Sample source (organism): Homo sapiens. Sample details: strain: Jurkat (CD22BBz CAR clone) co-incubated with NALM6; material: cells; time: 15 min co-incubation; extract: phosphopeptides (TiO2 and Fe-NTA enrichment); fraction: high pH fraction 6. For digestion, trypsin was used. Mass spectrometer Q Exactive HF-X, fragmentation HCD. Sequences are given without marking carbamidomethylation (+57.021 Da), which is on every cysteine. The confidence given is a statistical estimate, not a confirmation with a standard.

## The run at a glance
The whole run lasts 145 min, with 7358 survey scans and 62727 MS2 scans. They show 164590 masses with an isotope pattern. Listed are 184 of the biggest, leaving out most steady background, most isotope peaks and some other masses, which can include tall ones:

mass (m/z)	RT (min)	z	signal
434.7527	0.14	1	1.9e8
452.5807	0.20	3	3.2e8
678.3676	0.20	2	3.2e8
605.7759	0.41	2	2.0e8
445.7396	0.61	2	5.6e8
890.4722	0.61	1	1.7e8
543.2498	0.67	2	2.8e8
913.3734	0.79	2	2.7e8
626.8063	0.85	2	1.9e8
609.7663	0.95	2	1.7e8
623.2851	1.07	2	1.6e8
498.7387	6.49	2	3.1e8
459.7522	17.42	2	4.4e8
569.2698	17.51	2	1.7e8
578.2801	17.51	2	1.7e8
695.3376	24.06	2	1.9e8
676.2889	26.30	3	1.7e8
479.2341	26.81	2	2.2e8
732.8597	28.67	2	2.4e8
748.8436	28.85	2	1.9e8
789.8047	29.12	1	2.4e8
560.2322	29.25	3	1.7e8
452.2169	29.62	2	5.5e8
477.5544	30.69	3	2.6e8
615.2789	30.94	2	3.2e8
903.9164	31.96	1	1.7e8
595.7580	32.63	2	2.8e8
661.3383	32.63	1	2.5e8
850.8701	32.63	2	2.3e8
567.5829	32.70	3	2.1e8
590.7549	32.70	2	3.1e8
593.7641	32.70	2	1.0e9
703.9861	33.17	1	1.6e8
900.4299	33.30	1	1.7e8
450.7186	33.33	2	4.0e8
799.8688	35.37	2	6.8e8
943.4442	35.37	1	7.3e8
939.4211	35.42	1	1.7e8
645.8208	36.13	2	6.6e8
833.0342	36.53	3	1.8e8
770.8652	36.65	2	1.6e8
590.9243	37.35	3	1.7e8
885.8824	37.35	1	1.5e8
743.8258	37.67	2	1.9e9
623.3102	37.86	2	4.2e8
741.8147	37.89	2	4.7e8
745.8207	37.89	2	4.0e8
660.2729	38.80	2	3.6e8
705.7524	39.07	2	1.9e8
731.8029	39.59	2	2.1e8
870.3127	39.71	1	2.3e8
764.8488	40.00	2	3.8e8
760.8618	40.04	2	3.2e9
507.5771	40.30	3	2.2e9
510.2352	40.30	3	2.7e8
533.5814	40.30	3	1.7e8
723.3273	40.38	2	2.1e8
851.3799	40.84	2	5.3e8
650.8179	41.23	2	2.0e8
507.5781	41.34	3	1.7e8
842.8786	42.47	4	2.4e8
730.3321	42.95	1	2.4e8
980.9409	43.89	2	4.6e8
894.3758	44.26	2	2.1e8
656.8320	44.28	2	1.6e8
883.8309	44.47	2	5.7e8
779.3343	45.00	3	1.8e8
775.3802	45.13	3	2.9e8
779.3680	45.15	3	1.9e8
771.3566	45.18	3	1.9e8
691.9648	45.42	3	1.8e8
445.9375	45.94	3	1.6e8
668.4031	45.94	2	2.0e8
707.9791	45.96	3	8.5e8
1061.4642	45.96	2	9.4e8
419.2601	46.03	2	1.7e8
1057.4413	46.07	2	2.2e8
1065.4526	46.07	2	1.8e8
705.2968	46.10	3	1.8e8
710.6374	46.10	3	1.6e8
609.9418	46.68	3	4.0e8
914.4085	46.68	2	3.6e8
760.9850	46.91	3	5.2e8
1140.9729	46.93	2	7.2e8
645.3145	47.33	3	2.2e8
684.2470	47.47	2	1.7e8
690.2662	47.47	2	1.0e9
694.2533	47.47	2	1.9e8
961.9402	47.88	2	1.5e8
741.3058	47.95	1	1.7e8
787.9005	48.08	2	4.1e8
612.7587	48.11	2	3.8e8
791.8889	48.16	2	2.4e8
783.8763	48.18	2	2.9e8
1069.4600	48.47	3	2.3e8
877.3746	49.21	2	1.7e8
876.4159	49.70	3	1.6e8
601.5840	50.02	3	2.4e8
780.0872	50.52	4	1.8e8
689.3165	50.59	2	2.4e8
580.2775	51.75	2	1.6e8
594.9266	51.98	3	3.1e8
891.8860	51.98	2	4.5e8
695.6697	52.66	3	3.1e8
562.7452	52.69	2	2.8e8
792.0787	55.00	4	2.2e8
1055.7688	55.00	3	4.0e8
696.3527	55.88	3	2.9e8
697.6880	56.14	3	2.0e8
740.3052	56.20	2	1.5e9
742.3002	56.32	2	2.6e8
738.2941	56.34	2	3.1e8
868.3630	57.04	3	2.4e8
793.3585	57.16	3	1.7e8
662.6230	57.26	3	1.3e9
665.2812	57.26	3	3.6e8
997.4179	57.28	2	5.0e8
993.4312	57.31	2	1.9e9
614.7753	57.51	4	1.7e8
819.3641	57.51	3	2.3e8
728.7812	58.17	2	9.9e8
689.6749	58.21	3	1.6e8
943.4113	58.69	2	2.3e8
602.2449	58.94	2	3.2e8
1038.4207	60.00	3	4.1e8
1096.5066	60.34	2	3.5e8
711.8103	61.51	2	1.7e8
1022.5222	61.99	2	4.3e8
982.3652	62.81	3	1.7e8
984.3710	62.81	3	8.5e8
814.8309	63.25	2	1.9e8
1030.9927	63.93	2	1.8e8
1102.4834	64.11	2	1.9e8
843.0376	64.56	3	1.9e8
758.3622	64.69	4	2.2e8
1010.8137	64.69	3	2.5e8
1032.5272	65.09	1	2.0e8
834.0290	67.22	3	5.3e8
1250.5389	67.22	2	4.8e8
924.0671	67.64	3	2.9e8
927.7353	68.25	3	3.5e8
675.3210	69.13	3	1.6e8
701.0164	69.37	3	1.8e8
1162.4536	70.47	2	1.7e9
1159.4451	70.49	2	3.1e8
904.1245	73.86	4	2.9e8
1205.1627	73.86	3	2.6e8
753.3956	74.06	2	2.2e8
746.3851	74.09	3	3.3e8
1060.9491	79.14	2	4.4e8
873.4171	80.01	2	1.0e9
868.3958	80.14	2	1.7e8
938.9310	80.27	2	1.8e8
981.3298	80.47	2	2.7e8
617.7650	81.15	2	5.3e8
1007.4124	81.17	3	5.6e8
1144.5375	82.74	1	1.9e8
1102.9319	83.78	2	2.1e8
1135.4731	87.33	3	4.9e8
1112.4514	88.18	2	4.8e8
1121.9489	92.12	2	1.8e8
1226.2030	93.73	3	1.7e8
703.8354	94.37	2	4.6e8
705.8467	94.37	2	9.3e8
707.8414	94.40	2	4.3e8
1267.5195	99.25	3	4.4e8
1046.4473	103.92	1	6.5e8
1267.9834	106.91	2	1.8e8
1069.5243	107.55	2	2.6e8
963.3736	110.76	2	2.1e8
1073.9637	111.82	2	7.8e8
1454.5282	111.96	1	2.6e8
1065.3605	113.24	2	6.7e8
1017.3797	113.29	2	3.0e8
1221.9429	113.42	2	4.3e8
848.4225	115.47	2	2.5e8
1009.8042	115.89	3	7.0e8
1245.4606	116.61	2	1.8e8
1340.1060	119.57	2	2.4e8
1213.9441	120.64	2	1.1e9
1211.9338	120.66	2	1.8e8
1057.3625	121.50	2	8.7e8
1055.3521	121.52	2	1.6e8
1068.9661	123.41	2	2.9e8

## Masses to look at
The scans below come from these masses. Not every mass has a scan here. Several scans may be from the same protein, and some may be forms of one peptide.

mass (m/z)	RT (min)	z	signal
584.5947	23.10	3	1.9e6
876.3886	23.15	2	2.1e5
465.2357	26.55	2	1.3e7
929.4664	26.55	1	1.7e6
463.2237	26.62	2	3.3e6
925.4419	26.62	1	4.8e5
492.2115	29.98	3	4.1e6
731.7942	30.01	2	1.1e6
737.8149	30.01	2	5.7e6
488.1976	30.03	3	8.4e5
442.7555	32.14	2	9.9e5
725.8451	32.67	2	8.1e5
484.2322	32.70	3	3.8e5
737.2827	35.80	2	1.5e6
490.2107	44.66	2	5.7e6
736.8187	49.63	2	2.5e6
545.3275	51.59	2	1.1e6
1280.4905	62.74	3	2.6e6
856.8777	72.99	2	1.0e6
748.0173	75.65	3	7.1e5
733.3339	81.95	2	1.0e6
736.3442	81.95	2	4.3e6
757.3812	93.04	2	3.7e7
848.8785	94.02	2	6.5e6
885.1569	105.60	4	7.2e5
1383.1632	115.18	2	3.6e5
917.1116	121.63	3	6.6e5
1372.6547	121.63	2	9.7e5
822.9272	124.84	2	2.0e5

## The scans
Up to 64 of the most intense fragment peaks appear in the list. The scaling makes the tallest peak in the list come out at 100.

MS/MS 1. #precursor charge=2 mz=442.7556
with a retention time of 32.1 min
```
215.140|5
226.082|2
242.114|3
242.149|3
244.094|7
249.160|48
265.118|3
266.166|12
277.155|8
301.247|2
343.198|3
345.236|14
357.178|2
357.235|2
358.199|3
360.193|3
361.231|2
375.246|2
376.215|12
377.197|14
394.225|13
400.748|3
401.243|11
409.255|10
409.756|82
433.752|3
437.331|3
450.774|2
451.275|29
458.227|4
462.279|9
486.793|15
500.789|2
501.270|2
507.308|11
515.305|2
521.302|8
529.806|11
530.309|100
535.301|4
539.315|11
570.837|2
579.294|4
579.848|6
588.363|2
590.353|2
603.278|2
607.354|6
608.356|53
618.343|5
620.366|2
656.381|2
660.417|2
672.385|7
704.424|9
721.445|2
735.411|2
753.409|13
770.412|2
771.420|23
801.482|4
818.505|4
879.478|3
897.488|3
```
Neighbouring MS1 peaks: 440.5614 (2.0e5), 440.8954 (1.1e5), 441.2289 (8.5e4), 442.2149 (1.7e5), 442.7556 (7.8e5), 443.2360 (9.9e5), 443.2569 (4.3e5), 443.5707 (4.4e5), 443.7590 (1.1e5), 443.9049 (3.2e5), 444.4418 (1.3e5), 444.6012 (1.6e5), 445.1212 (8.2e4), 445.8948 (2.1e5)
Fragment ions: 266.166 y2 +DK(+4.03), 394.225 y3 +Q, 507.308 y4 +L, 608.356 y5 +T, 771.420 y6 +Y, 277.155 b2 +LY, 376.215 y3-H2O, 377.197 y3-NH3, 753.409 y6-H2O, 360.193 b3-H2O, 249.160 a2, 433.752 precursor-H2O^2, 343.198 internal TLQ, 357.178 internal LQD, 458.227 internal TLQD
Assignment: LYTLQDK(+4.03) [99%]
Source protein: Fatty acid synthase (FASN, P49327)

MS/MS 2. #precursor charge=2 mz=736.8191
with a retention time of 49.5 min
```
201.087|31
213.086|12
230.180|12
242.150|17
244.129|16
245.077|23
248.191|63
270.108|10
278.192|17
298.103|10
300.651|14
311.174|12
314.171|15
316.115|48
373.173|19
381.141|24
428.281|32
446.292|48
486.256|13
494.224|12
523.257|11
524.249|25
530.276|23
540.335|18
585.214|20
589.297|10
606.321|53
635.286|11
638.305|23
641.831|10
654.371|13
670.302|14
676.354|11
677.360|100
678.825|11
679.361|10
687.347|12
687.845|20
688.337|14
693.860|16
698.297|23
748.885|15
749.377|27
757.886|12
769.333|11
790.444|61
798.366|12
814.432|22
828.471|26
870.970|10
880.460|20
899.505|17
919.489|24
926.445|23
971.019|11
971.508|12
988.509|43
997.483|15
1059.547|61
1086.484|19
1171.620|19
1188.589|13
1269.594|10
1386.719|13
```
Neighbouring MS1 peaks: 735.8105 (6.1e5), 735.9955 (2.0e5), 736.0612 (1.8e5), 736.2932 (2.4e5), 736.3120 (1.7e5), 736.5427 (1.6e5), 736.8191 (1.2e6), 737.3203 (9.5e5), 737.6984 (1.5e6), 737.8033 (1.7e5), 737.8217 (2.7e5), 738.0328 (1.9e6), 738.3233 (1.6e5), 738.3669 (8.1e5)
Fragment ions: 248.191 y2 +PK(+4.03), 446.292 y4 +PT, 606.321 y5 +C, 677.360 y6 +A, 790.444 y7 +L, 919.489 y8 +E, 1086.484 y9 +S(+79.97), 316.115 b3 +ADE, 230.180 y2-H2O, 428.281 y4-H2O, 589.297 y5-NH3, 988.509 y9-H3PO4, 1059.547 y10-H3PO4, 530.276 y10-H3PO4^2, 1188.589 y11-H3PO4, 298.103 b3-H2O, 585.214 b6-H3PO4, 698.297 b7-H3PO4, 769.333 b8-H3PO4, 201.087 internal EA, 245.077 internal DE, 314.171 internal ELA
Assignment: ADEAS(+79.97)ELACPTPK(+4.03) [99%]
Source protein: Fatty acid synthase (FASN, P49327)

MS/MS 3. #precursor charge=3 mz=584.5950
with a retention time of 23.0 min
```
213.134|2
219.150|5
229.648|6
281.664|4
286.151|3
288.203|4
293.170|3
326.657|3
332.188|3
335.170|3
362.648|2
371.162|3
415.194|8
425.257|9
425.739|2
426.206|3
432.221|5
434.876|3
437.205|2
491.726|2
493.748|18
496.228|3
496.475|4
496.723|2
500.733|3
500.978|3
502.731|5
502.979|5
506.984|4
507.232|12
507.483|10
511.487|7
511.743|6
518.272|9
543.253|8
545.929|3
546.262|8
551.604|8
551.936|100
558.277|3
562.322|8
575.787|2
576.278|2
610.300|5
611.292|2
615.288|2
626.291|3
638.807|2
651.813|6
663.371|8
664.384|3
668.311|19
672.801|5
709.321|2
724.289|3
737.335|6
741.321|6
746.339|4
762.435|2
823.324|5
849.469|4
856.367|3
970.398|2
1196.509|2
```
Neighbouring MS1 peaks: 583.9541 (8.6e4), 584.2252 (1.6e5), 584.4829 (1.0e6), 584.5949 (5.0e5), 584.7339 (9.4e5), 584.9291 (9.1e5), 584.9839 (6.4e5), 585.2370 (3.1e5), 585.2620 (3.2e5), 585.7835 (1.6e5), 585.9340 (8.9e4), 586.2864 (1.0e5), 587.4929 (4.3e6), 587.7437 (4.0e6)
Fragment ions: 229.648 y3^2 +R(+6.02)DR(+6.02), 668.311 b5, 437.205 y7-H3PO4^2, 493.748 y8-H3PO4^2, 615.288 y10-H3PO4^2, 672.801 y11-H3PO4^2, 293.170 b2-NH3, 1196.509 b10-H3PO4, 737.335 b12-H3PO4^2, 551.936 precursor-H3PO4^3
Assignment: FR(+6.02)DQDLAS(+79.97)CDR(+6.02)DR(+6.02) [99%]
Source protein: Putative RNA-binding protein Luc7-like 2 (LUC7L2, Q9Y383)

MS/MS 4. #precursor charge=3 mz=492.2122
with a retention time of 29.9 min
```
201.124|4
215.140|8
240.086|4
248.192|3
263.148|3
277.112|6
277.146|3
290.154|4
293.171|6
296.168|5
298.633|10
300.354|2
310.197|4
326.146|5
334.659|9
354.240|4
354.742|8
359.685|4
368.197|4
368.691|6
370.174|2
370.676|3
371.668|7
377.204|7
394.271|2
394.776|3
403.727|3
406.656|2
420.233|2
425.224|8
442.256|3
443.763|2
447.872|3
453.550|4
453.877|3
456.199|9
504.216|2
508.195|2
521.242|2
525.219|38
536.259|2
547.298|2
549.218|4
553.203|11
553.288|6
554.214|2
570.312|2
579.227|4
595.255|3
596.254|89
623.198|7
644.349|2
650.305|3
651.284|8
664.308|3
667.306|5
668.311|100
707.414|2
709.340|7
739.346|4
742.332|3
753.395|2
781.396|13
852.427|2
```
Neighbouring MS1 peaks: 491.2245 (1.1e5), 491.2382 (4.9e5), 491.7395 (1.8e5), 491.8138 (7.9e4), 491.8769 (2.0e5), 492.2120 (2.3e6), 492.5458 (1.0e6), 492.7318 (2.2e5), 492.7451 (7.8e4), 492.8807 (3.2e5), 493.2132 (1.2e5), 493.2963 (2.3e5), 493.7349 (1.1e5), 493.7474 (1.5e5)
Fragment ions: 296.168 y2 +DR(+6.02), 456.199 y3 +C, 623.198 y4 +S(+79.97), 310.197 b2 +FR(+6.02), 425.224 b3 +D, 553.288 b4 +Q, 277.146 b4^2, 668.311 b5 +D, 334.659 b5^2, 781.396 b6 +L, 852.427 b7 +A, 525.219 y4-H3PO4, 596.254 y5-H3PO4, 298.633 y5-H3PO4^2, 709.340 y6-H3PO4, 293.171 b2-NH3, 536.259 b4-NH3, 650.305 b5-H2O, 651.284 b5-NH3, 326.146 b5-NH3^2, 753.395 a6, 521.242 internal R(+6.02)DQD
Assignment: FR(+6.02)DQDLAS(+79.97)CDR(+6.02) [99%]
Source protein: Putative RNA-binding protein Luc7-like 2 (LUC7L2, Q9Y383)

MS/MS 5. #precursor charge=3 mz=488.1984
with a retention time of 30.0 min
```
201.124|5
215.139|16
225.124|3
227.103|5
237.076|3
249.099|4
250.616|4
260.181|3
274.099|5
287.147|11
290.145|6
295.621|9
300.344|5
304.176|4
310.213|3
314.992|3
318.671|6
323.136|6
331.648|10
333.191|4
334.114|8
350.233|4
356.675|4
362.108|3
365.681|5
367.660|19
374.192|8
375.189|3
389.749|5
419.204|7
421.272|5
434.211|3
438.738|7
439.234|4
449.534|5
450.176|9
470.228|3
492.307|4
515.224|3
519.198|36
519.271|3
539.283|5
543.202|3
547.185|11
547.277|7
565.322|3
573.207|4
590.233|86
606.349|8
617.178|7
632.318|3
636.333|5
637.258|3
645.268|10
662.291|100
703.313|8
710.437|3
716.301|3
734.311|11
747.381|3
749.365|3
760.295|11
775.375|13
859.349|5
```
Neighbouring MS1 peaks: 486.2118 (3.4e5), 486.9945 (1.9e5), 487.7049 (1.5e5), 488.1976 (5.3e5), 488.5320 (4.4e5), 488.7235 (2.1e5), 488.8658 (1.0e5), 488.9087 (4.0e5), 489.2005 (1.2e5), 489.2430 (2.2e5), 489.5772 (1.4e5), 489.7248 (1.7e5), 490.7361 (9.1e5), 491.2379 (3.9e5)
Fragment ions: 290.145 y2 +DR, 450.176 y3 +C, 617.178 y4 +S(+79.97), 304.176 b2 +FR, 419.204 b3 +D, 662.291 b5 +QD, 331.648 b5^2, 775.375 b6 +L, 519.198 y4-H3PO4, 590.233 y5-H3PO4, 295.621 y5-H3PO4^2, 703.313 y6-H3PO4, 287.147 b2-NH3, 645.268 b5-NH3, 323.136 b5-NH3^2, 747.381 a6, 515.224 internal RDQD
Assignment: FRDQDLAS(+79.97)CDR [99%]
Source protein: Putative RNA-binding protein Luc7-like 2 (LUC7L2, Q9Y383)

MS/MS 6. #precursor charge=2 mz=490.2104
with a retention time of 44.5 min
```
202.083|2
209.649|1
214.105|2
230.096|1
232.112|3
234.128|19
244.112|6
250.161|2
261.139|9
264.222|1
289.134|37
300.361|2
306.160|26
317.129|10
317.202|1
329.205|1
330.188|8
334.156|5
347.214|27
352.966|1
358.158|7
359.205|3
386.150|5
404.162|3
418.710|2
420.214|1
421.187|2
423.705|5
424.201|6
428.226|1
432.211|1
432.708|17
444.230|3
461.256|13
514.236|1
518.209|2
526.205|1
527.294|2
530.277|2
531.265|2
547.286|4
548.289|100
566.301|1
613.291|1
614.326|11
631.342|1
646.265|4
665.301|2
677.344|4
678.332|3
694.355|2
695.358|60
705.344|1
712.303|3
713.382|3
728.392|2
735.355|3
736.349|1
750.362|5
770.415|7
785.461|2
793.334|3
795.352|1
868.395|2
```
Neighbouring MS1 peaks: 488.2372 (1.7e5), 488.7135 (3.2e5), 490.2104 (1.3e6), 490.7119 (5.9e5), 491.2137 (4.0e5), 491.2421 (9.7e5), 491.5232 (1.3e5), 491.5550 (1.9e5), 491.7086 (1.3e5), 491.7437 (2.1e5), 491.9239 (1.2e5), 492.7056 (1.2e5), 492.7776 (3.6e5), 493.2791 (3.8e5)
Fragment ions: 646.265 y5, 793.334 y6 +F, 334.156 b2 +WF, 421.187 b3 +S, 250.161 y2-H3PO4, 347.214 y3-H3PO4, 461.256 y4-H3PO4, 548.289 y5-H3PO4, 695.358 y6-H3PO4, 518.209 b4-NH3, 306.160 a2, 202.083 internal SN
Assignment: WFSNPS(+79.97)R(+6.02) [99%]
Source protein: Eukaryotic translation initiation factor 4E transporter (EIF4ENIF1, Q9NRA8)

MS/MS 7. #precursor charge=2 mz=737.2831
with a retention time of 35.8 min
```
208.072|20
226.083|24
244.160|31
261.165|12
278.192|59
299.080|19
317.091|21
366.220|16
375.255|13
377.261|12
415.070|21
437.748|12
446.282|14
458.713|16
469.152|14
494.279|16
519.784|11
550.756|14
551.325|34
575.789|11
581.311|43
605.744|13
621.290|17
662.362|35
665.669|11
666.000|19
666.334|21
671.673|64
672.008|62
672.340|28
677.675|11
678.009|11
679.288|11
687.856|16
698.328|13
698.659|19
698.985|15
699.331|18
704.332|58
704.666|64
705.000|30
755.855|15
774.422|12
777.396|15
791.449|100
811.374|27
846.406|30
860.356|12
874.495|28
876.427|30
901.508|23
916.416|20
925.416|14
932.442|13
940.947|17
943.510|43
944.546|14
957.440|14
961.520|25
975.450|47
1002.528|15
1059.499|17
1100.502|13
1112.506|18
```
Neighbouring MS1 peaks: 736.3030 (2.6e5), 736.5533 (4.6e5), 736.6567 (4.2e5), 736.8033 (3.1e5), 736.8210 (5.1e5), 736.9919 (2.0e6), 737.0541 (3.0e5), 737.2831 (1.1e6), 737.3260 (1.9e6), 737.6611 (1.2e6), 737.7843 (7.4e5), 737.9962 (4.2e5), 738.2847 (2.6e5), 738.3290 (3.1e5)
Fragment ions: 366.220 y3 +ANR(+6.02), 494.279 y4 +Q, 581.311 y5 +S, 791.449 y7 +PL, 1059.499 y9 +ST(+79.97), 415.070 b3 +SS(+79.97)C, 774.422 y7-NH3, 437.748 y8-H3PO4^2, 961.520 y9-H3PO4, 317.091 b3-H3PO4
Assignment: SS(+79.97)CST(+79.97)PLSQANR(+6.02) [45%]; or S(+79.97)SCST(+79.97)PLSQANR(+6.02) [35%]; or none of these [20%]
Source protein: Eukaryotic translation initiation factor 4E transporter (EIF4ENIF1, Q9NRA8), if the peptide is right

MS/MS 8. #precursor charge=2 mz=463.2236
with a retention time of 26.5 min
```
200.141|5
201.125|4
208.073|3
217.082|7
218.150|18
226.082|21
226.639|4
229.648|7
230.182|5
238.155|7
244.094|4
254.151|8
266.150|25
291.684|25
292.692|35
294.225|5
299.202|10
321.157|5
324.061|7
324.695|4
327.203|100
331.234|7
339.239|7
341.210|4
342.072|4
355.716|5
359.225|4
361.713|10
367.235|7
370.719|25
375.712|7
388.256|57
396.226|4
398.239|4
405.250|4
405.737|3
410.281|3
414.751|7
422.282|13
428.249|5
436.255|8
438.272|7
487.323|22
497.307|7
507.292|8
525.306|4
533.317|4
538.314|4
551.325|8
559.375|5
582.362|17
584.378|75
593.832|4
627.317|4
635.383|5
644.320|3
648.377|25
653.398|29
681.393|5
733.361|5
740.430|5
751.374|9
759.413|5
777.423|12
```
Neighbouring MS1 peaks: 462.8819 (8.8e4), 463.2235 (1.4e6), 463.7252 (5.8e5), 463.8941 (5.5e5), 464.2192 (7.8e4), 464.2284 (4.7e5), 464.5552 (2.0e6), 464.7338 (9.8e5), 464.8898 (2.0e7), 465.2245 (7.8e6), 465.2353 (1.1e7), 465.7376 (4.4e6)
Fragment ions: 218.150 y2 +AK, 331.234 y3 +L, 388.256 y4 +G, 487.323 y5 +V, 584.378 y6 +P, 292.692 y6^2, 751.374 y7 +S(+79.97), 342.072 b3 +SSS(+79.97), 200.141 y2-H2O, 201.125 y2-NH3, 653.398 y7-H3PO4, 733.361 y7-H2O, 327.203 y7-H3PO4^2, 740.430 y8-H3PO4, 370.719 y8-H3PO4^2, 244.094 b3-H3PO4, 324.061 b3-H2O, 254.151 internal PVG, 367.235 internal PVGL, 438.272 internal PVGLA
Assignment: SSS(+79.97)PVGLAK [99%]
Source protein: Eukaryotic translation initiation factor 4E transporter (EIF4ENIF1, Q9NRA8)

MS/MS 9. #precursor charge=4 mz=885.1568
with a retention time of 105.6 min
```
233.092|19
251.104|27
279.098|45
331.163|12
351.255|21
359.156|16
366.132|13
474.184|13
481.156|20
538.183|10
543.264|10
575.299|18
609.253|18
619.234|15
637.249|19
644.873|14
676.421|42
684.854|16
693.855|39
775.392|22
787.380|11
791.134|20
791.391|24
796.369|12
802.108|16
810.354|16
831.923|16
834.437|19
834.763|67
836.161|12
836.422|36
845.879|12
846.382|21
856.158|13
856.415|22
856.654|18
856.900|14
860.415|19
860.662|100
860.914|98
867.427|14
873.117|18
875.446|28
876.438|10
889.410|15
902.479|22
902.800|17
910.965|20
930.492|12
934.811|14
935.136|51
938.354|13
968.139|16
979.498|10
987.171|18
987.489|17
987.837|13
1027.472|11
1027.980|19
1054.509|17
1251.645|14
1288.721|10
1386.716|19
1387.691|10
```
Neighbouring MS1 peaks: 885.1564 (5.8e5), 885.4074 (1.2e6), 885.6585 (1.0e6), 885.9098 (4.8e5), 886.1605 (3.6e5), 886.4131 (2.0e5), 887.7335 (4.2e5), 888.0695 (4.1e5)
Fragment ions: 351.255 y3 +SLK(+4.03), 676.421 y6 +PVE, 575.299 y10^2, 867.427 y22^3, 279.098 b2 +YD, 366.132 b3 +S, 481.156 b4 +D, 538.183 b5 +G, 637.249 b6 +V, 938.354 b8 +WD, 810.354 b13^2, 845.879 b14^2 +A, 1027.472 b17^2 +SLY, 1386.716 y13-H3PO4, 693.855 y13-H3PO4^2, 775.392 y14-H3PO4^2, 831.923 y15-H3PO4^2, 875.446 y16-H3PO4^2, 910.965 y17-H3PO4^2, 979.498 y18-H3PO4^2, 1251.645 y22-H3PO4^2, 619.234 b6-H2O, 251.104 a2, 609.253 a6, 860.662 precursor-H3PO4^4, 359.156 internal SDGV, 474.184 internal S(+79.97)GR(+6.02)S, 846.382 b14^2+i, 860.914 precursor-H3PO4^4+i, 1027.980 b17^2+i
Assignment: YDSDGVWDPEK(+4.03)WHASLYPAS(+79.97)GR(+6.02)SS(+79.97)PVESLK(+4.03) [60%]; or YDSDGVWDPEK(+4.03)WHASLYPASGR(+6.02)S(+79.97)S(+79.97)PVESLK(+4.03) [25%]; or YDSDGVWDPEK(+4.03)WHASLYPAS(+79.97)GR(+6.02)S(+79.97)SPVESLK(+4.03) [15%]
Source protein: Eukaryotic translation initiation factor 4E transporter (EIF4ENIF1, Q9NRA8)

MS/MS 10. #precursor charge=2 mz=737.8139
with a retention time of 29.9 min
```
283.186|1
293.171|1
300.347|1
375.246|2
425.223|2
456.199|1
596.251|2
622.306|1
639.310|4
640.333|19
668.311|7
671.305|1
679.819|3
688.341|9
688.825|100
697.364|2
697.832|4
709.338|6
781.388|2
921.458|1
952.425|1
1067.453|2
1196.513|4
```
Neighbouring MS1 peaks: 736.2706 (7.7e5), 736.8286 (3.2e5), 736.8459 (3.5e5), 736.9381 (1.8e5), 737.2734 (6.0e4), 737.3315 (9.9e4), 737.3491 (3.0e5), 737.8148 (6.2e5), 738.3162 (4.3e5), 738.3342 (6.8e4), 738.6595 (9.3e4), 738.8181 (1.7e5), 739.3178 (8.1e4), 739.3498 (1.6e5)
Same neutral mass as scan 4, at another charge and at about the same time. The peaks in common include scan 4's b3, b5, b6 and y3.
Fragment ions: 456.199 y3 +CDR(+6.02), 425.223 b3 +FR(+6.02)D, 668.311 b5 +QD, 781.388 b6 +L, 596.251 y5-H3PO4, 709.338 y6-H3PO4, 952.425 y8-H3PO4, 1067.453 y9-H3PO4, 293.171 b2-NH3, 921.458 b8-H3PO4, 1196.513 b10-H3PO4, 688.825 precursor-H3PO4^2
Assignment: FR(+6.02)DQDLAS(+79.97)CDR(+6.02) [99%]
Source protein: Putative RNA-binding protein Luc7-like 2 (LUC7L2, Q9Y383)

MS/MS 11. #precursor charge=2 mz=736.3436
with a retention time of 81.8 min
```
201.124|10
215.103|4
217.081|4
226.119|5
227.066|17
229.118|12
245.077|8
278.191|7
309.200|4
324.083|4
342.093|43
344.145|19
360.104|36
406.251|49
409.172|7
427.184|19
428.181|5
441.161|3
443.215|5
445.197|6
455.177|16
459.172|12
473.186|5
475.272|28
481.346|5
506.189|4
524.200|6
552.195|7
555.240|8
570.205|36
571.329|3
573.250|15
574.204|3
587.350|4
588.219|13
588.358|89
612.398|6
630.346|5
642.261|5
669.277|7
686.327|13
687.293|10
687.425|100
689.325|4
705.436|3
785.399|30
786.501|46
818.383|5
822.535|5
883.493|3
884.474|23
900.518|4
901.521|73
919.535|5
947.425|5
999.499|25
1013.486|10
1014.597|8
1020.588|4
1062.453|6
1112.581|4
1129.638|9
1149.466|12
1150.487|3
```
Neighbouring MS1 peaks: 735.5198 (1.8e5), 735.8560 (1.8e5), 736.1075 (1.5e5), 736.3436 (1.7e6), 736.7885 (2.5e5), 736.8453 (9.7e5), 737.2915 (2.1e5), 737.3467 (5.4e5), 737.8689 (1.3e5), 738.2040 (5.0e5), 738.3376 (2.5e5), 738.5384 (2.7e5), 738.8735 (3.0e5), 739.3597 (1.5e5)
Fragment ions: 309.200 y2 +QR(+6.02), 406.251 y3 +P, 573.250 y4 +S(+79.97), 686.327 y5 +L, 785.399 y6 +V, 884.474 y7 +V, 999.499 y8 +D, 1112.581 y9 +L, 245.077 b2 +ED, 360.104 b3 +D, 473.186 b4 +L, 588.219 b5 +D, 687.293 b6 +V, 475.272 y4-H3PO4, 555.240 y4-H2O, 588.358 y5-H3PO4, 687.425 y6-H3PO4, 786.501 y7-H3PO4, 901.521 y8-H3PO4, 1014.597 y9-H3PO4, 1129.638 y10-H3PO4, 227.066 b2-H2O, 342.093 b3-H2O, 455.177 b4-H2O, 570.205 b5-H2O, 669.277 b6-H2O, 217.081 a2, 445.197 a4, 201.124 internal DL-CO, 215.103 internal DV, 226.119 internal PQ, 229.118 internal DL, 344.145 internal DDL, 443.215 internal DLDV, 459.172 internal DDLD
Assignment: EDDLDVVLS(+79.97)PQR(+6.02) [99%]
Source protein: Eukaryotic translation initiation factor 4E transporter (EIF4ENIF1, Q9NRA8)

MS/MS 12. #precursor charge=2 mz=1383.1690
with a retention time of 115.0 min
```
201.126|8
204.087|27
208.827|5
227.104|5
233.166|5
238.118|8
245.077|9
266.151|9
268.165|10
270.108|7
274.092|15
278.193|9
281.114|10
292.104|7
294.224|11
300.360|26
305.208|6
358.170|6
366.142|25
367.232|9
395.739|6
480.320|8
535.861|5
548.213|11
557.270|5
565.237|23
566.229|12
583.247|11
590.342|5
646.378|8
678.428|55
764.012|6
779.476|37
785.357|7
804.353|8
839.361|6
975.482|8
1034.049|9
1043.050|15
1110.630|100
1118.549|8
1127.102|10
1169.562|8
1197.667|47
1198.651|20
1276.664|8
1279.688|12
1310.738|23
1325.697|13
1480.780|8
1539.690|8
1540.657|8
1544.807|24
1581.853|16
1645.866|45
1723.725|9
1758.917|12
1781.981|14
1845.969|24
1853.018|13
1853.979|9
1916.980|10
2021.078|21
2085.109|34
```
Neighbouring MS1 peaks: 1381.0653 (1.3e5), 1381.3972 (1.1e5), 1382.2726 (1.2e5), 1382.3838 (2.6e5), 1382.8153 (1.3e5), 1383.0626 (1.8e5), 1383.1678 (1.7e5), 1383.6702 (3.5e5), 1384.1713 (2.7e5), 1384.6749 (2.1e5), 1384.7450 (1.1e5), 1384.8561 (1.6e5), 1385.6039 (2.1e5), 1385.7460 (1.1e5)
Fragment ions: 294.224 y2 +IR(+6.02), 480.320 y4 +SV, 678.428 y6 +PT, 779.476 y7 +T, 1110.630 y10 +PSF, 1197.667 y11 +S, 1310.738 y12 +L, 1544.807 y14 +SM(+15.99), 1645.866 y15 +T, 1758.917 y16 +I, 1845.969 y17 +S, 1916.980 y18 +A, 2085.109 y20 +PA, 1043.050 y20^2, 1127.102 y22^2 +PA, 1581.853 y15-CH4SO, 1781.981 y17-CH4SO, 1853.018 y18-CH4SO, 1034.049 y20-H2O^2, 583.247 b7-H3PO4, 201.126 internal SI, 266.151 internal PAP
Assignment: GNSSS(+79.97)PAPAASITSM(+15.99)LSPSFTPTSVIR(+6.02) [65%]; or GNSS(+79.97)SPAPAASITSM(+15.99)LSPSFTPTSVIR(+6.02) [20%]; or GNS(+79.97)SSPAPAASITSM(+15.99)LSPSFTPTSVIR(+6.02) [10%]
Source protein: Eukaryotic translation initiation factor 4E transporter (EIF4ENIF1, Q9NRA8)

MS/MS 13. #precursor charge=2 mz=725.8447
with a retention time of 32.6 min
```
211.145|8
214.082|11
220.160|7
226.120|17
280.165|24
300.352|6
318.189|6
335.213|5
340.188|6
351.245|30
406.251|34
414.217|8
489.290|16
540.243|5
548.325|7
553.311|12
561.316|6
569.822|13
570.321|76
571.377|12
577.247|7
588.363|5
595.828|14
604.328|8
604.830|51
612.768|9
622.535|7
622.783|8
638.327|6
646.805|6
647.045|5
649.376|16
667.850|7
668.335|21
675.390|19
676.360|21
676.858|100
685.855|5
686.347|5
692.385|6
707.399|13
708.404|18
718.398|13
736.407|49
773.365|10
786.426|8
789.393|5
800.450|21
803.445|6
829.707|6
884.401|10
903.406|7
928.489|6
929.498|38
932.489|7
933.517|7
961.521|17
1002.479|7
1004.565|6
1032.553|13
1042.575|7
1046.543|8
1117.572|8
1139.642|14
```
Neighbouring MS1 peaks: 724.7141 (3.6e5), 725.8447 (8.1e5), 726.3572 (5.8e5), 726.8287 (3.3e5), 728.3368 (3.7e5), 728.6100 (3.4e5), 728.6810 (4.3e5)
Fragment ions: 351.245 y3 +GLR(+6.02), 553.311 y5 +SD, 668.335 y6 +D, 800.450 y7 +K(+4.03), 929.498 y8 +E, 1042.575 y9 +L, 1139.642 y10 +P, 570.321 y10^2, 561.316 y10-H2O^2, 604.830 y11-H3PO4^2, 214.082 b3-H3PO4, 1002.479 b10-H3PO4, 676.858 precursor-H3PO4^2, 211.145 internal PL, 340.188 internal PLE
Assignment: SGS(+79.97)PLEK(+4.03)DSDGLR(+6.02) [95%]
Source protein: Eukaryotic translation initiation factor 4E transporter (EIF4ENIF1, Q9NRA8)

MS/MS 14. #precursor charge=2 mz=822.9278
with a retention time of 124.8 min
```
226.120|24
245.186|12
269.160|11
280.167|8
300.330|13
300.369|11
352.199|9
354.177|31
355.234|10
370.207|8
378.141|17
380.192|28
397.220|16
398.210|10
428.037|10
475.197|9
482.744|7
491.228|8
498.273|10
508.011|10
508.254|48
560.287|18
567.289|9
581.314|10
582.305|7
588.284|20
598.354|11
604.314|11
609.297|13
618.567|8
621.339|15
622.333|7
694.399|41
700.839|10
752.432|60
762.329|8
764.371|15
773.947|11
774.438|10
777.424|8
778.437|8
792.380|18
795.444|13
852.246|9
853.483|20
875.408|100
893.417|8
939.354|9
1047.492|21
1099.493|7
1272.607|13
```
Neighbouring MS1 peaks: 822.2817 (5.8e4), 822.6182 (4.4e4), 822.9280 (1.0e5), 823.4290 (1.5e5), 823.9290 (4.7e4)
Fragment ions: 245.186 y2 +LL, 598.354 y5 +PQQ, 752.432 y7 +PG, 853.483 y8 +T, 378.141 b3 +IPS(+79.97), 475.197 b4 +P, 588.284 b5 +I, 792.380 b7 +GF, 893.417 b8 +T, 1047.492 b10 +PG, 1272.607 b12 +PQ, 355.234 y3-H2O, 280.167 b3-H3PO4, 694.399 b7-H3PO4, 795.444 b8-H3PO4, 875.408 b8-H2O, 560.287 a5, 764.371 a7, 773.947 precursor-H3PO4^2, 226.120 internal PQ, 354.177 internal PQQ, 370.207 internal QQL, 380.192 internal PGPQ, 508.254 internal PGPQQ, 621.339 internal PGPQQL
Assignment: IPS(+79.97)PIGFTPGPQQLL [99%]
Source protein: Eukaryotic translation initiation factor 4E transporter (EIF4ENIF1, Q9NRA8)

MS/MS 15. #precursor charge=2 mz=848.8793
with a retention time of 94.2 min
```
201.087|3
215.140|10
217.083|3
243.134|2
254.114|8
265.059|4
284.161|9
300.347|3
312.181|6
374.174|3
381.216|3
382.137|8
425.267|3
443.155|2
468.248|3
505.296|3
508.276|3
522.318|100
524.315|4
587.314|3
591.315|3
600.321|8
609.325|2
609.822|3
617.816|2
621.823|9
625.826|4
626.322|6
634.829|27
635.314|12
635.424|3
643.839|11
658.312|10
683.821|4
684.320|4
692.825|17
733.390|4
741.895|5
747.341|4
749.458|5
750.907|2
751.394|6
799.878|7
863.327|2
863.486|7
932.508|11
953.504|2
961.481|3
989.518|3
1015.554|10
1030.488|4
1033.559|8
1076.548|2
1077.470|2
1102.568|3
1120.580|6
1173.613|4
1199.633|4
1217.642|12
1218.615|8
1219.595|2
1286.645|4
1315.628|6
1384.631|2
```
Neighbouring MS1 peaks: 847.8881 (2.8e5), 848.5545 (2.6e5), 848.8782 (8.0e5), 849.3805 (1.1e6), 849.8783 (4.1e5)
Fragment ions: 312.181 y2 +MR(+6.02), 425.267 y3 +L, 522.318 y4 +P, 749.458 y6 +NI, 863.486 y7 +N, 1030.488 y8 +S(+79.97), 1315.628 y11 +PST, 658.312 y11^2, 215.140 b2 +TI, 382.137 b3 +S(+79.97), 505.296 y4-NH3, 932.508 y8-H3PO4, 1033.559 y9-H3PO4, 1120.580 y10-H3PO4, 1217.642 y11-H3PO4, 609.325 y11-H3PO4^2, 1384.631 y12-H3PO4, 692.825 y12-H3PO4^2, 284.161 b3-H3PO4, 381.216 b4-H3PO4, 468.248 b5-H3PO4, 1077.470 b10-H3PO4, 799.878 precursor-H3PO4^2, 265.059 internal S(+79.97)P, 609.822 y11-H3PO4^2+i
Assignment: TIS(+79.97)PSTS(+79.97)NNIPLMR(+6.02) [98%]
Source protein: Serine/threonine-protein kinase D3 (PRKD3, O94806) (or a close relative)

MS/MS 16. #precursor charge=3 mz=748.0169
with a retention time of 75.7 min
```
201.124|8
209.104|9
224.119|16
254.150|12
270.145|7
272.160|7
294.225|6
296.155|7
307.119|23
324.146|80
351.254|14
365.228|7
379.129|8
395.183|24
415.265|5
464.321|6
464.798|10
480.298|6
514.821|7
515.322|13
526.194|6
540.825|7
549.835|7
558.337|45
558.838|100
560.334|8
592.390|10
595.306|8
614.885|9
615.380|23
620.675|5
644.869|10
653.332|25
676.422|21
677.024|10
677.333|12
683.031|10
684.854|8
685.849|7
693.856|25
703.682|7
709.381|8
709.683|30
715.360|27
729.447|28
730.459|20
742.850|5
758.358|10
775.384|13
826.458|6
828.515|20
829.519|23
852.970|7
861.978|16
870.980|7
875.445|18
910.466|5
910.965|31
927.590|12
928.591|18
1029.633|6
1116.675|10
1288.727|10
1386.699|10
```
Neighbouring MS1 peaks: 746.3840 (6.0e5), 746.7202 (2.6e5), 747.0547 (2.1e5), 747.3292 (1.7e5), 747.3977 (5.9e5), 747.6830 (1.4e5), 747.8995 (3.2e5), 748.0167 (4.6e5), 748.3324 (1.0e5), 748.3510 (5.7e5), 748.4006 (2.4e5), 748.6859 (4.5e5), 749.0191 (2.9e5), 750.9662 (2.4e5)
Fragment ions: 351.254 y3 +SLK(+4.03), 480.298 y4 +E, 676.422 y6 +PV, 742.850 y13^2, 324.146 b2 +WH, 395.183 b3 +A, 595.306 b5 +SL, 758.358 b6 +Y, 1386.699 y13-H3PO4, 693.856 y13-H3PO4^2, 775.384 y14-H3PO4^2, 875.445 y16-H3PO4^2, 910.965 y17-H3PO4^2, 296.155 a2, 715.360 precursor-H3PO4^3, 254.150 internal ASL-H2O, 272.160 internal ASL
Assignment: WHASLYPASGR(+6.02)S(+79.97)S(+79.97)PVESLK(+4.03) [40%]; or WHASLYPAS(+79.97)GR(+6.02)SS(+79.97)PVESLK(+4.03) [40%]; or WHASLYPAS(+79.97)GR(+6.02)S(+79.97)SPVESLK(+4.03) [10%]
Source protein: Eukaryotic translation initiation factor 4E transporter (EIF4ENIF1, Q9NRA8)

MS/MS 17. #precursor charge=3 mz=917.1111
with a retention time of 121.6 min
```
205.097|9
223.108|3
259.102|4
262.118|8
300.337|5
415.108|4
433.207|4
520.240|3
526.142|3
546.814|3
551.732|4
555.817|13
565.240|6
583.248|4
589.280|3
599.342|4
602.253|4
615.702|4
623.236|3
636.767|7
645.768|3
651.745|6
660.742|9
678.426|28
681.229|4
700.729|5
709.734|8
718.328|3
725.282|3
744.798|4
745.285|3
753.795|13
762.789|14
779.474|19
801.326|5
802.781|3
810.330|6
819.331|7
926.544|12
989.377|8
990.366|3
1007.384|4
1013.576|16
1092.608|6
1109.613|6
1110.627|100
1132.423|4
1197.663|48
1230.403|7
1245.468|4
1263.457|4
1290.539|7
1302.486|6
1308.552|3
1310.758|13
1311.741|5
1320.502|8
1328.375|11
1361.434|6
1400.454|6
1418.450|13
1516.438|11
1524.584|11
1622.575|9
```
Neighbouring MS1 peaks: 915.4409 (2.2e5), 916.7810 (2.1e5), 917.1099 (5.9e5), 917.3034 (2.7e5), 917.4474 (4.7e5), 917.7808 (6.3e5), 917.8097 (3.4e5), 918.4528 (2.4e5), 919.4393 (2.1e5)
Fragment ions: 678.426 y6, 779.474 y7 +T, 926.544 y8 +F, 1013.576 y9 +S, 1110.627 y10 +P, 555.817 y10^2, 1197.663 y11 +S, 599.342 y11^2, 1310.758 y12 +L, 259.102 b3 +GNS, 681.229 b7, 1007.384 b11, 1308.552 b14 +ITS, 1092.608 y10-H2O, 546.814 y10-H2O^2, 583.248 b7-H3PO4, 989.377 b11-H2O, 990.366 b11-NH3, 1290.539 b14-H2O, 433.207 internal PSFT
Assignment: GNSSS(+79.97)PAPAASITSMLSPSFTPTSVIR(+6.02) [65%]; or GNSS(+79.97)SPAPAASITSMLSPSFTPTSVIR(+6.02) [20%]; or none of these [15%]
Source protein: Eukaryotic translation initiation factor 4E transporter (EIF4ENIF1, Q9NRA8)

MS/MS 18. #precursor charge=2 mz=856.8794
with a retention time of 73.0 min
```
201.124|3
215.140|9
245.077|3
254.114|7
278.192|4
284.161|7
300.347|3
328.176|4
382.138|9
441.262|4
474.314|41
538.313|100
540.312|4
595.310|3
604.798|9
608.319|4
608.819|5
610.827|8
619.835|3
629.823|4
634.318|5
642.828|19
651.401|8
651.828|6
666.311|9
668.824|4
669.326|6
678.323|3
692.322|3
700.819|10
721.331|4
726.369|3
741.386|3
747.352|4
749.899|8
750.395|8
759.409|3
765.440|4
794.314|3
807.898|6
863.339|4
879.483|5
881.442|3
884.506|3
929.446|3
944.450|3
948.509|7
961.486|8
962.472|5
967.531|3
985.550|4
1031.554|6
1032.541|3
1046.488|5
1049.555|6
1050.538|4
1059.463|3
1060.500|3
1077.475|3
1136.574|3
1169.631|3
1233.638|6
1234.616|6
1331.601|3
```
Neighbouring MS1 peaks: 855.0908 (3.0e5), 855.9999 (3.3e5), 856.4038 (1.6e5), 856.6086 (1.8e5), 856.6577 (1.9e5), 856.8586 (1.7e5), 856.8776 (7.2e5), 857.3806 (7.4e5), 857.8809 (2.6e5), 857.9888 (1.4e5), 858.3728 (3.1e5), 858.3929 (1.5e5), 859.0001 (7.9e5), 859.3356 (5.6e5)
Against scan 15, this peptide measures about 16.00 Da heavier. The peaks in common include scan 15's b2 and b3. Shifted by that mass: that scan's y2 to 328.176, y3 to 441.262, y4 to 538.313, y6 to 765.440, y7 to 879.483.
Fragment ions: 328.176 y2 +M(+15.99)R(+6.02), 441.262 y3 +L, 538.313 y4 +P, 651.401 y5 +I, 765.440 y6 +N, 879.483 y7 +N, 1046.488 y8 +S(+79.97), 666.311 y11^2 +PST, 215.140 b2 +TI, 382.138 b3 +S(+79.97), 474.314 y4-CH4SO, 948.509 y8-H3PO4, 1049.555 y9-H3PO4, 1233.638 y11-H3PO4, 700.819 y12-H3PO4^2, 284.161 b3-H3PO4
Assignment: TIS(+79.97)PSTS(+79.97)NNIPLM(+15.99)R(+6.02) [98%]
Source protein: Serine/threonine-protein kinase D3 (PRKD3, O94806) (or a close relative)

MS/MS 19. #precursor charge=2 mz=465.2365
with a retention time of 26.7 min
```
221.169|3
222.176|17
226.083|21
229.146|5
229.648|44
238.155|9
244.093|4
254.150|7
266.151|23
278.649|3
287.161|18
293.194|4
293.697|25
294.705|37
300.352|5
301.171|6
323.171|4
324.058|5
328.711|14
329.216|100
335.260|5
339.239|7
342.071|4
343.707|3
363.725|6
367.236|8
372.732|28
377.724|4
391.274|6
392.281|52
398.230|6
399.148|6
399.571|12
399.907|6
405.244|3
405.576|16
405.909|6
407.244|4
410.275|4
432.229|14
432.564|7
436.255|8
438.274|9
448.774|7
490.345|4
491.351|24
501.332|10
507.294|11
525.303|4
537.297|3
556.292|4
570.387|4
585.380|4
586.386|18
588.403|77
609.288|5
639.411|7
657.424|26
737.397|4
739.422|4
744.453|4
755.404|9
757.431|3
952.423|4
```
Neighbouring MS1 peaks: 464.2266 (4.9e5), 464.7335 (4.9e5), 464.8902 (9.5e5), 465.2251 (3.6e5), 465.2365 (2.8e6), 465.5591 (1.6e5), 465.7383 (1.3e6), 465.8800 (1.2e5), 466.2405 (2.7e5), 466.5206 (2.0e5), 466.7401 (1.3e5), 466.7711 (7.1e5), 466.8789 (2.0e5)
Against scan 8, the neutral mass is about 4.03 Da heavier. Shared peaks include scan 8's b3. Moved by the same mass: scan 8's y2 to 222.176, y3 to 335.260, y4 to 392.281, y5 to 491.351, y6 to 588.403.
Fragment ions: 222.176 y2 +AK(+4.03), 335.260 y3 +L, 392.281 y4 +G, 491.351 y5 +V, 588.403 y6 +P, 294.705 y6^2, 755.404 y7 +S(+79.97), 342.071 b3 +SSS(+79.97), 657.424 y7-H3PO4, 737.397 y7-H2O, 329.216 y7-H3PO4^2, 744.453 y8-H3PO4, 372.732 y8-H3PO4^2, 244.093 b3-H3PO4, 324.058 b3-H2O, 254.150 internal PVG, 367.236 internal PVGL, 438.274 internal PVGLA
Assignment: SSS(+79.97)PVGLAK(+4.03) [99%]
Source protein: Eukaryotic translation initiation factor 4E transporter (EIF4ENIF1, Q9NRA8)

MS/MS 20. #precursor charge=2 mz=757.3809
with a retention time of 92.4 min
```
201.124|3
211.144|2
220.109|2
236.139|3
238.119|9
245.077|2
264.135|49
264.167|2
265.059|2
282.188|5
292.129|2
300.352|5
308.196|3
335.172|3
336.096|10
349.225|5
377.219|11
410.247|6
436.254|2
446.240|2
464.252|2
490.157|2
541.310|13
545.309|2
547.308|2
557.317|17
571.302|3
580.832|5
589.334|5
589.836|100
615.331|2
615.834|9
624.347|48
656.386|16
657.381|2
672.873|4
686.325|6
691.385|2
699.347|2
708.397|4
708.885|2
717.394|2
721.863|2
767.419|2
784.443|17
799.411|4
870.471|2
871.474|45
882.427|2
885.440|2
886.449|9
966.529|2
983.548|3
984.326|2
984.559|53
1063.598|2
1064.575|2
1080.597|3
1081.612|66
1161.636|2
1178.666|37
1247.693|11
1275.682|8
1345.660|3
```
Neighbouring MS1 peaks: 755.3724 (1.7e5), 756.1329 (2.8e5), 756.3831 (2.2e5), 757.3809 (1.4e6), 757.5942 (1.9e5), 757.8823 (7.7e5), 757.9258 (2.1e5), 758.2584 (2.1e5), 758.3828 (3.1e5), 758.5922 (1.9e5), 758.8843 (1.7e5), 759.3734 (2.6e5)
Fragment ions: 282.188 y2 +TR(+6.02), 410.247 y3 +Q, 557.317 y4 +F, 656.386 y5 +V, 784.443 y6 +Q, 871.474 y7 +S, 984.559 y8 +L, 1081.612 y9 +P, 541.310 y9^2, 1178.666 y10 +P, 589.836 y10^2, 1345.660 y11 +S(+79.97), 721.863 y12^2 +P, 336.096 b3 +APS(+79.97), 767.419 y6-NH3, 1063.598 y9-H2O, 1161.636 y10-NH3, 580.832 y10-H2O^2, 1247.693 y11-H3PO4, 624.347 y11-H3PO4^2, 672.873 y12-H3PO4^2, 238.119 b3-H3PO4, 335.172 b4-H3PO4, 545.309 b6-H3PO4, 708.397 precursor-H3PO4^2, 201.124 internal LS, 211.144 internal PL, 265.059 internal PS(+79.97), 308.196 internal PPL
Assignment: APS(+79.97)PPLSQVFQTR(+6.02) [99%]
Source protein: Eukaryotic translation initiation factor 4E transporter (EIF4ENIF1, Q9NRA8)

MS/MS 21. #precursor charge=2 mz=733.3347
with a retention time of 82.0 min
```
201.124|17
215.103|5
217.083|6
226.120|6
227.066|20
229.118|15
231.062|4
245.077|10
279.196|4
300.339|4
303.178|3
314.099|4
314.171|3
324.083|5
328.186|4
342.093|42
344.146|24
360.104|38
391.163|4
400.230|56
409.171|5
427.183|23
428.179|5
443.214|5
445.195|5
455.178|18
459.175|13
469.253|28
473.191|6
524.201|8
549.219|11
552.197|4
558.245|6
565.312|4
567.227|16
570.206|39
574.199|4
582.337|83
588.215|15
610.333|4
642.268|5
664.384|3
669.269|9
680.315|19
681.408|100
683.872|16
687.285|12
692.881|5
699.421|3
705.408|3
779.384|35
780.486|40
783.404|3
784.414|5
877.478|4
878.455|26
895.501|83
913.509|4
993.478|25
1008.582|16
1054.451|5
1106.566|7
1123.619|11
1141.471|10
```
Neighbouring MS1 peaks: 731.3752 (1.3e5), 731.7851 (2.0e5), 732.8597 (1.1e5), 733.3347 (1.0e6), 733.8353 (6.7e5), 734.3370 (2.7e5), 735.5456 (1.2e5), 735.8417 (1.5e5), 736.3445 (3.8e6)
Compared with scan 11, the neutral mass is about 6.02 Da lighter. Shared peaks include that scan's b2, b3, b4, b5 and b6. Moved by the same mass: scan 11's y2 to 303.178, y3 to 400.230, y4 to 567.227, y5 to 680.315, y6 to 779.384.
Fragment ions: 303.178 y2 +QR, 400.230 y3 +P, 567.227 y4 +S(+79.97), 680.315 y5 +L, 779.384 y6 +V, 878.455 y7 +V, 993.478 y8 +D, 1106.566 y9 +L, 245.077 b2 +ED, 360.104 b3 +D, 473.191 b4 +L, 588.215 b5 +D, 687.285 b6 +V, 469.253 y4-H3PO4, 549.219 y4-H2O, 582.337 y5-H3PO4, 681.408 y6-H3PO4, 895.501 y8-H3PO4, 1008.582 y9-H3PO4, 1123.619 y10-H3PO4, 227.066 b2-H2O, 342.093 b3-H2O, 455.178 b4-H2O, 570.206 b5-H2O, 669.269 b6-H2O, 217.083 a2, 445.195 a4, 201.124 internal DL-CO, 215.103 internal DV, 226.120 internal PQ, 229.118 internal DL, 231.062 internal DD, 314.171 internal DVV, 328.186 internal LDV, 344.146 internal DDL, 443.214 internal DLDV, 459.175 internal DDLD
Assignment: EDDLDVVLS(+79.97)PQR [99%]
Source protein: Eukaryotic translation initiation factor 4E transporter (EIF4ENIF1, Q9NRA8)

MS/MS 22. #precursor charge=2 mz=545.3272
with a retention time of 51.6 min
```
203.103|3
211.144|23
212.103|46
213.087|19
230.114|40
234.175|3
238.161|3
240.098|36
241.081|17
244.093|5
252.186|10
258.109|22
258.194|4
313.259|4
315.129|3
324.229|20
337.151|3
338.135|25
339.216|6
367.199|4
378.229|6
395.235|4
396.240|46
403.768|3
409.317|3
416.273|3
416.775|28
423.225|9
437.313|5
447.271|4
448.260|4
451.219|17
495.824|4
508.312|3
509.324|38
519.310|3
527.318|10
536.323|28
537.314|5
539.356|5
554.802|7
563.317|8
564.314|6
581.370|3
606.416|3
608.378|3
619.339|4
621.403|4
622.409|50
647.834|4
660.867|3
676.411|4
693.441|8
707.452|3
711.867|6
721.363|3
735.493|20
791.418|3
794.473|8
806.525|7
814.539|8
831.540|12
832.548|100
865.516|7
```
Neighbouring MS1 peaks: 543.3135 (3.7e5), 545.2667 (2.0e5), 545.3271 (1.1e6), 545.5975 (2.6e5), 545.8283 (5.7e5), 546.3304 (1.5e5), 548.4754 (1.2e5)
Fragment ions: 252.186 y2 +TK(+4.03), 339.216 y3 +S, 396.240 y4 +G, 509.324 y5 +I, 622.409 y6 +L, 735.493 y7 +L, 832.548 y8 +P, 416.775 y8^2, 258.109 b2 +QE, 234.175 y2-H2O, 378.229 y4-H2O, 814.539 y8-H2O, 240.098 b2-H2O, 241.081 b2-NH3, 337.151 b3-H2O, 338.135 b3-NH3, 451.219 b4-NH3, 563.317 b5-H2O, 676.411 b6-H2O, 230.114 a2, 536.323 precursor-H2O^2, 211.144 internal PL, 324.229 internal PLL, 437.313 internal PLLI, 581.370 internal PLLIGS
Assignment: QEPLLIGSTK(+4.03) [99%]
Source protein: Fatty acid synthase (FASN, P49327)

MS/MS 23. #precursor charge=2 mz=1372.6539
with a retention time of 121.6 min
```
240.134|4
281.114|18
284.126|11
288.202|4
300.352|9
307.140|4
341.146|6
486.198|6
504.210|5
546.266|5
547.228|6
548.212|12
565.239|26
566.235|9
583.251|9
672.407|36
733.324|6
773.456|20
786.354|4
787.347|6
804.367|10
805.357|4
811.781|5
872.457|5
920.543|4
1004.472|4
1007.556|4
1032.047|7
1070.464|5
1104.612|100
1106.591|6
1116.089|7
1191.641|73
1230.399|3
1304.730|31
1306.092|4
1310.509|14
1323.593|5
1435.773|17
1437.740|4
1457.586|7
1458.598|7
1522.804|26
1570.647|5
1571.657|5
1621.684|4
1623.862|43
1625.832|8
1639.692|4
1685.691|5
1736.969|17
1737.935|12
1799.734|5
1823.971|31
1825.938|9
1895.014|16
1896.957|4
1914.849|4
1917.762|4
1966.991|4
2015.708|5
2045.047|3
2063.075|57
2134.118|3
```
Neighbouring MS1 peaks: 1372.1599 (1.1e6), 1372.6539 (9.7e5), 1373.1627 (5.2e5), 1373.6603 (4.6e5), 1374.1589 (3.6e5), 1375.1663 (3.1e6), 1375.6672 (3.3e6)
Fragment ions: 288.202 y2 +IR, 672.407 y6, 773.456 y7 +T, 1007.556 y9 +SF, 1104.612 y10 +P, 1191.641 y11 +S, 1304.730 y12 +L, 1435.773 y13 +M, 1522.804 y14 +S, 1623.862 y15 +T, 1823.971 y17 +SI, 1895.014 y18 +A, 2063.075 y20 +PA, 1032.047 y20^2, 2134.118 y21 +A, 1116.089 y22^2 +P, 1639.692 b17, 2045.047 y20-H2O, 583.251 b7-H3PO4, 1621.684 b17-H2O, 240.134 internal APA
Assignment: GNSSS(+79.97)PAPAASITSMLSPSFTPTSVIR isolated at M+1 [65%]; or GNSS(+79.97)SPAPAASITSMLSPSFTPTSVIR isolated at M+1 [25%]; or GNS(+79.97)SSPAPAASITSMLSPSFTPTSVIR isolated at M+1 [10%]
Source protein: Eukaryotic translation initiation factor 4E transporter (EIF4ENIF1, Q9NRA8)

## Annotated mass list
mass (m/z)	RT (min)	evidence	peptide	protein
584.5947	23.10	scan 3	FR(+6.02)DQDLAS(+79.97)CDR(+6.02)DR(+6.02)	LUC7L2
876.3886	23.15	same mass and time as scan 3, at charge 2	FR(+6.02)DQDLAS(+79.97)CDR(+6.02)DR(+6.02)	LUC7L2
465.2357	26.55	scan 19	SSS(+79.97)PVGLAK(+4.03)	EIF4ENIF1
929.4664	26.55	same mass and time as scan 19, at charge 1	SSS(+79.97)PVGLAK(+4.03)	EIF4ENIF1
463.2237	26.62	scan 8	SSS(+79.97)PVGLAK	EIF4ENIF1
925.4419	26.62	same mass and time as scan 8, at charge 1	SSS(+79.97)PVGLAK	EIF4ENIF1
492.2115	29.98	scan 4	FR(+6.02)DQDLAS(+79.97)CDR(+6.02)	LUC7L2
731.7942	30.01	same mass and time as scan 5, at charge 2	FRDQDLAS(+79.97)CDR	LUC7L2
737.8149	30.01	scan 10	FR(+6.02)DQDLAS(+79.97)CDR(+6.02)	LUC7L2
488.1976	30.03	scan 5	FRDQDLAS(+79.97)CDR	LUC7L2
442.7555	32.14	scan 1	LYTLQDK(+4.03)	FASN
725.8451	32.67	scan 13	SGS(+79.97)PLEK(+4.03)DSDGLR(+6.02)	EIF4ENIF1
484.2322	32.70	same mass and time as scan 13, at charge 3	SGS(+79.97)PLEK(+4.03)DSDGLR(+6.02)	EIF4ENIF1
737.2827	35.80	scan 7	SS(+79.97)CST(+79.97)PLSQANR(+6.02) (only a guess)	EIF4ENIF1, if the peptide is right
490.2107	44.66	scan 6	WFSNPS(+79.97)R(+6.02)	EIF4ENIF1
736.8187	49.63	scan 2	ADEAS(+79.97)ELACPTPK(+4.03)	FASN
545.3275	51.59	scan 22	QEPLLIGSTK(+4.03)	FASN
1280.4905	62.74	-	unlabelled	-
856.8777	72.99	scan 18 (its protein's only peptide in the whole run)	TIS(+79.97)PSTS(+79.97)NNIPLM(+15.99)R(+6.02)	PRKD3 (or a close relative) (rests on one peptide)
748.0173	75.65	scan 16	WHASLYPASGR(+6.02)S(+79.97)S(+79.97)PVESLK(+4.03) (site uncertain)	EIF4ENIF1
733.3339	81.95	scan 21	EDDLDVVLS(+79.97)PQR	EIF4ENIF1
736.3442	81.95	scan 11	EDDLDVVLS(+79.97)PQR(+6.02)	EIF4ENIF1
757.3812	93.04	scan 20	APS(+79.97)PPLSQVFQTR(+6.02)	EIF4ENIF1
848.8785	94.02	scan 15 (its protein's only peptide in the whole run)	TIS(+79.97)PSTS(+79.97)NNIPLMR(+6.02)	PRKD3 (or a close relative) (rests on one peptide)
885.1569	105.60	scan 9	YDSDGVWDPEK(+4.03)WHASLYPAS(+79.97)GR(+6.02)SS(+79.97)PVESLK(+4.03) (site uncertain)	EIF4ENIF1
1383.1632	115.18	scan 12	GNSSS(+79.97)PAPAASITSM(+15.99)LSPSFTPTSVIR(+6.02) (site uncertain)	EIF4ENIF1
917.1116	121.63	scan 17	GNSSS(+79.97)PAPAASITSMLSPSFTPTSVIR(+6.02) (site uncertain)	EIF4ENIF1
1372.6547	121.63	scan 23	GNSSS(+79.97)PAPAASITSMLSPSFTPTSVIR isolated at M+1 (site uncertain)	EIF4ENIF1
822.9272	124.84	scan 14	IPS(+79.97)PIGFTPGPQQLL	EIF4ENIF1

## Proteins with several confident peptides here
- Scans 1, 2 and 22: 3 peptides of Fatty acid synthase (FASN, P49327). These scans cover residues 317-326, 1066-1072 and 2194-2206 of its 2511 residues.
- Scans 3, 4, 5 and 10: 2 peptides of Putative RNA-binding protein Luc7-like 2 (LUC7L2, Q9Y383). These scans cover residues 340-352 of its 392 residues.
- Scans 6, 8, 9, 11, 12, 13, 14, 16, 17, 19, 20, 21 and 23: 9 peptides of Eukaryotic translation initiation factor 4E transporter (EIF4ENIF1, Q9NRA8). These scans cover residues 55-84, 107-118, 136-148, 340-346, 562-574, 585-599, 677-703 and 949-957 of its 985 residues. Scan 7 may belong here too.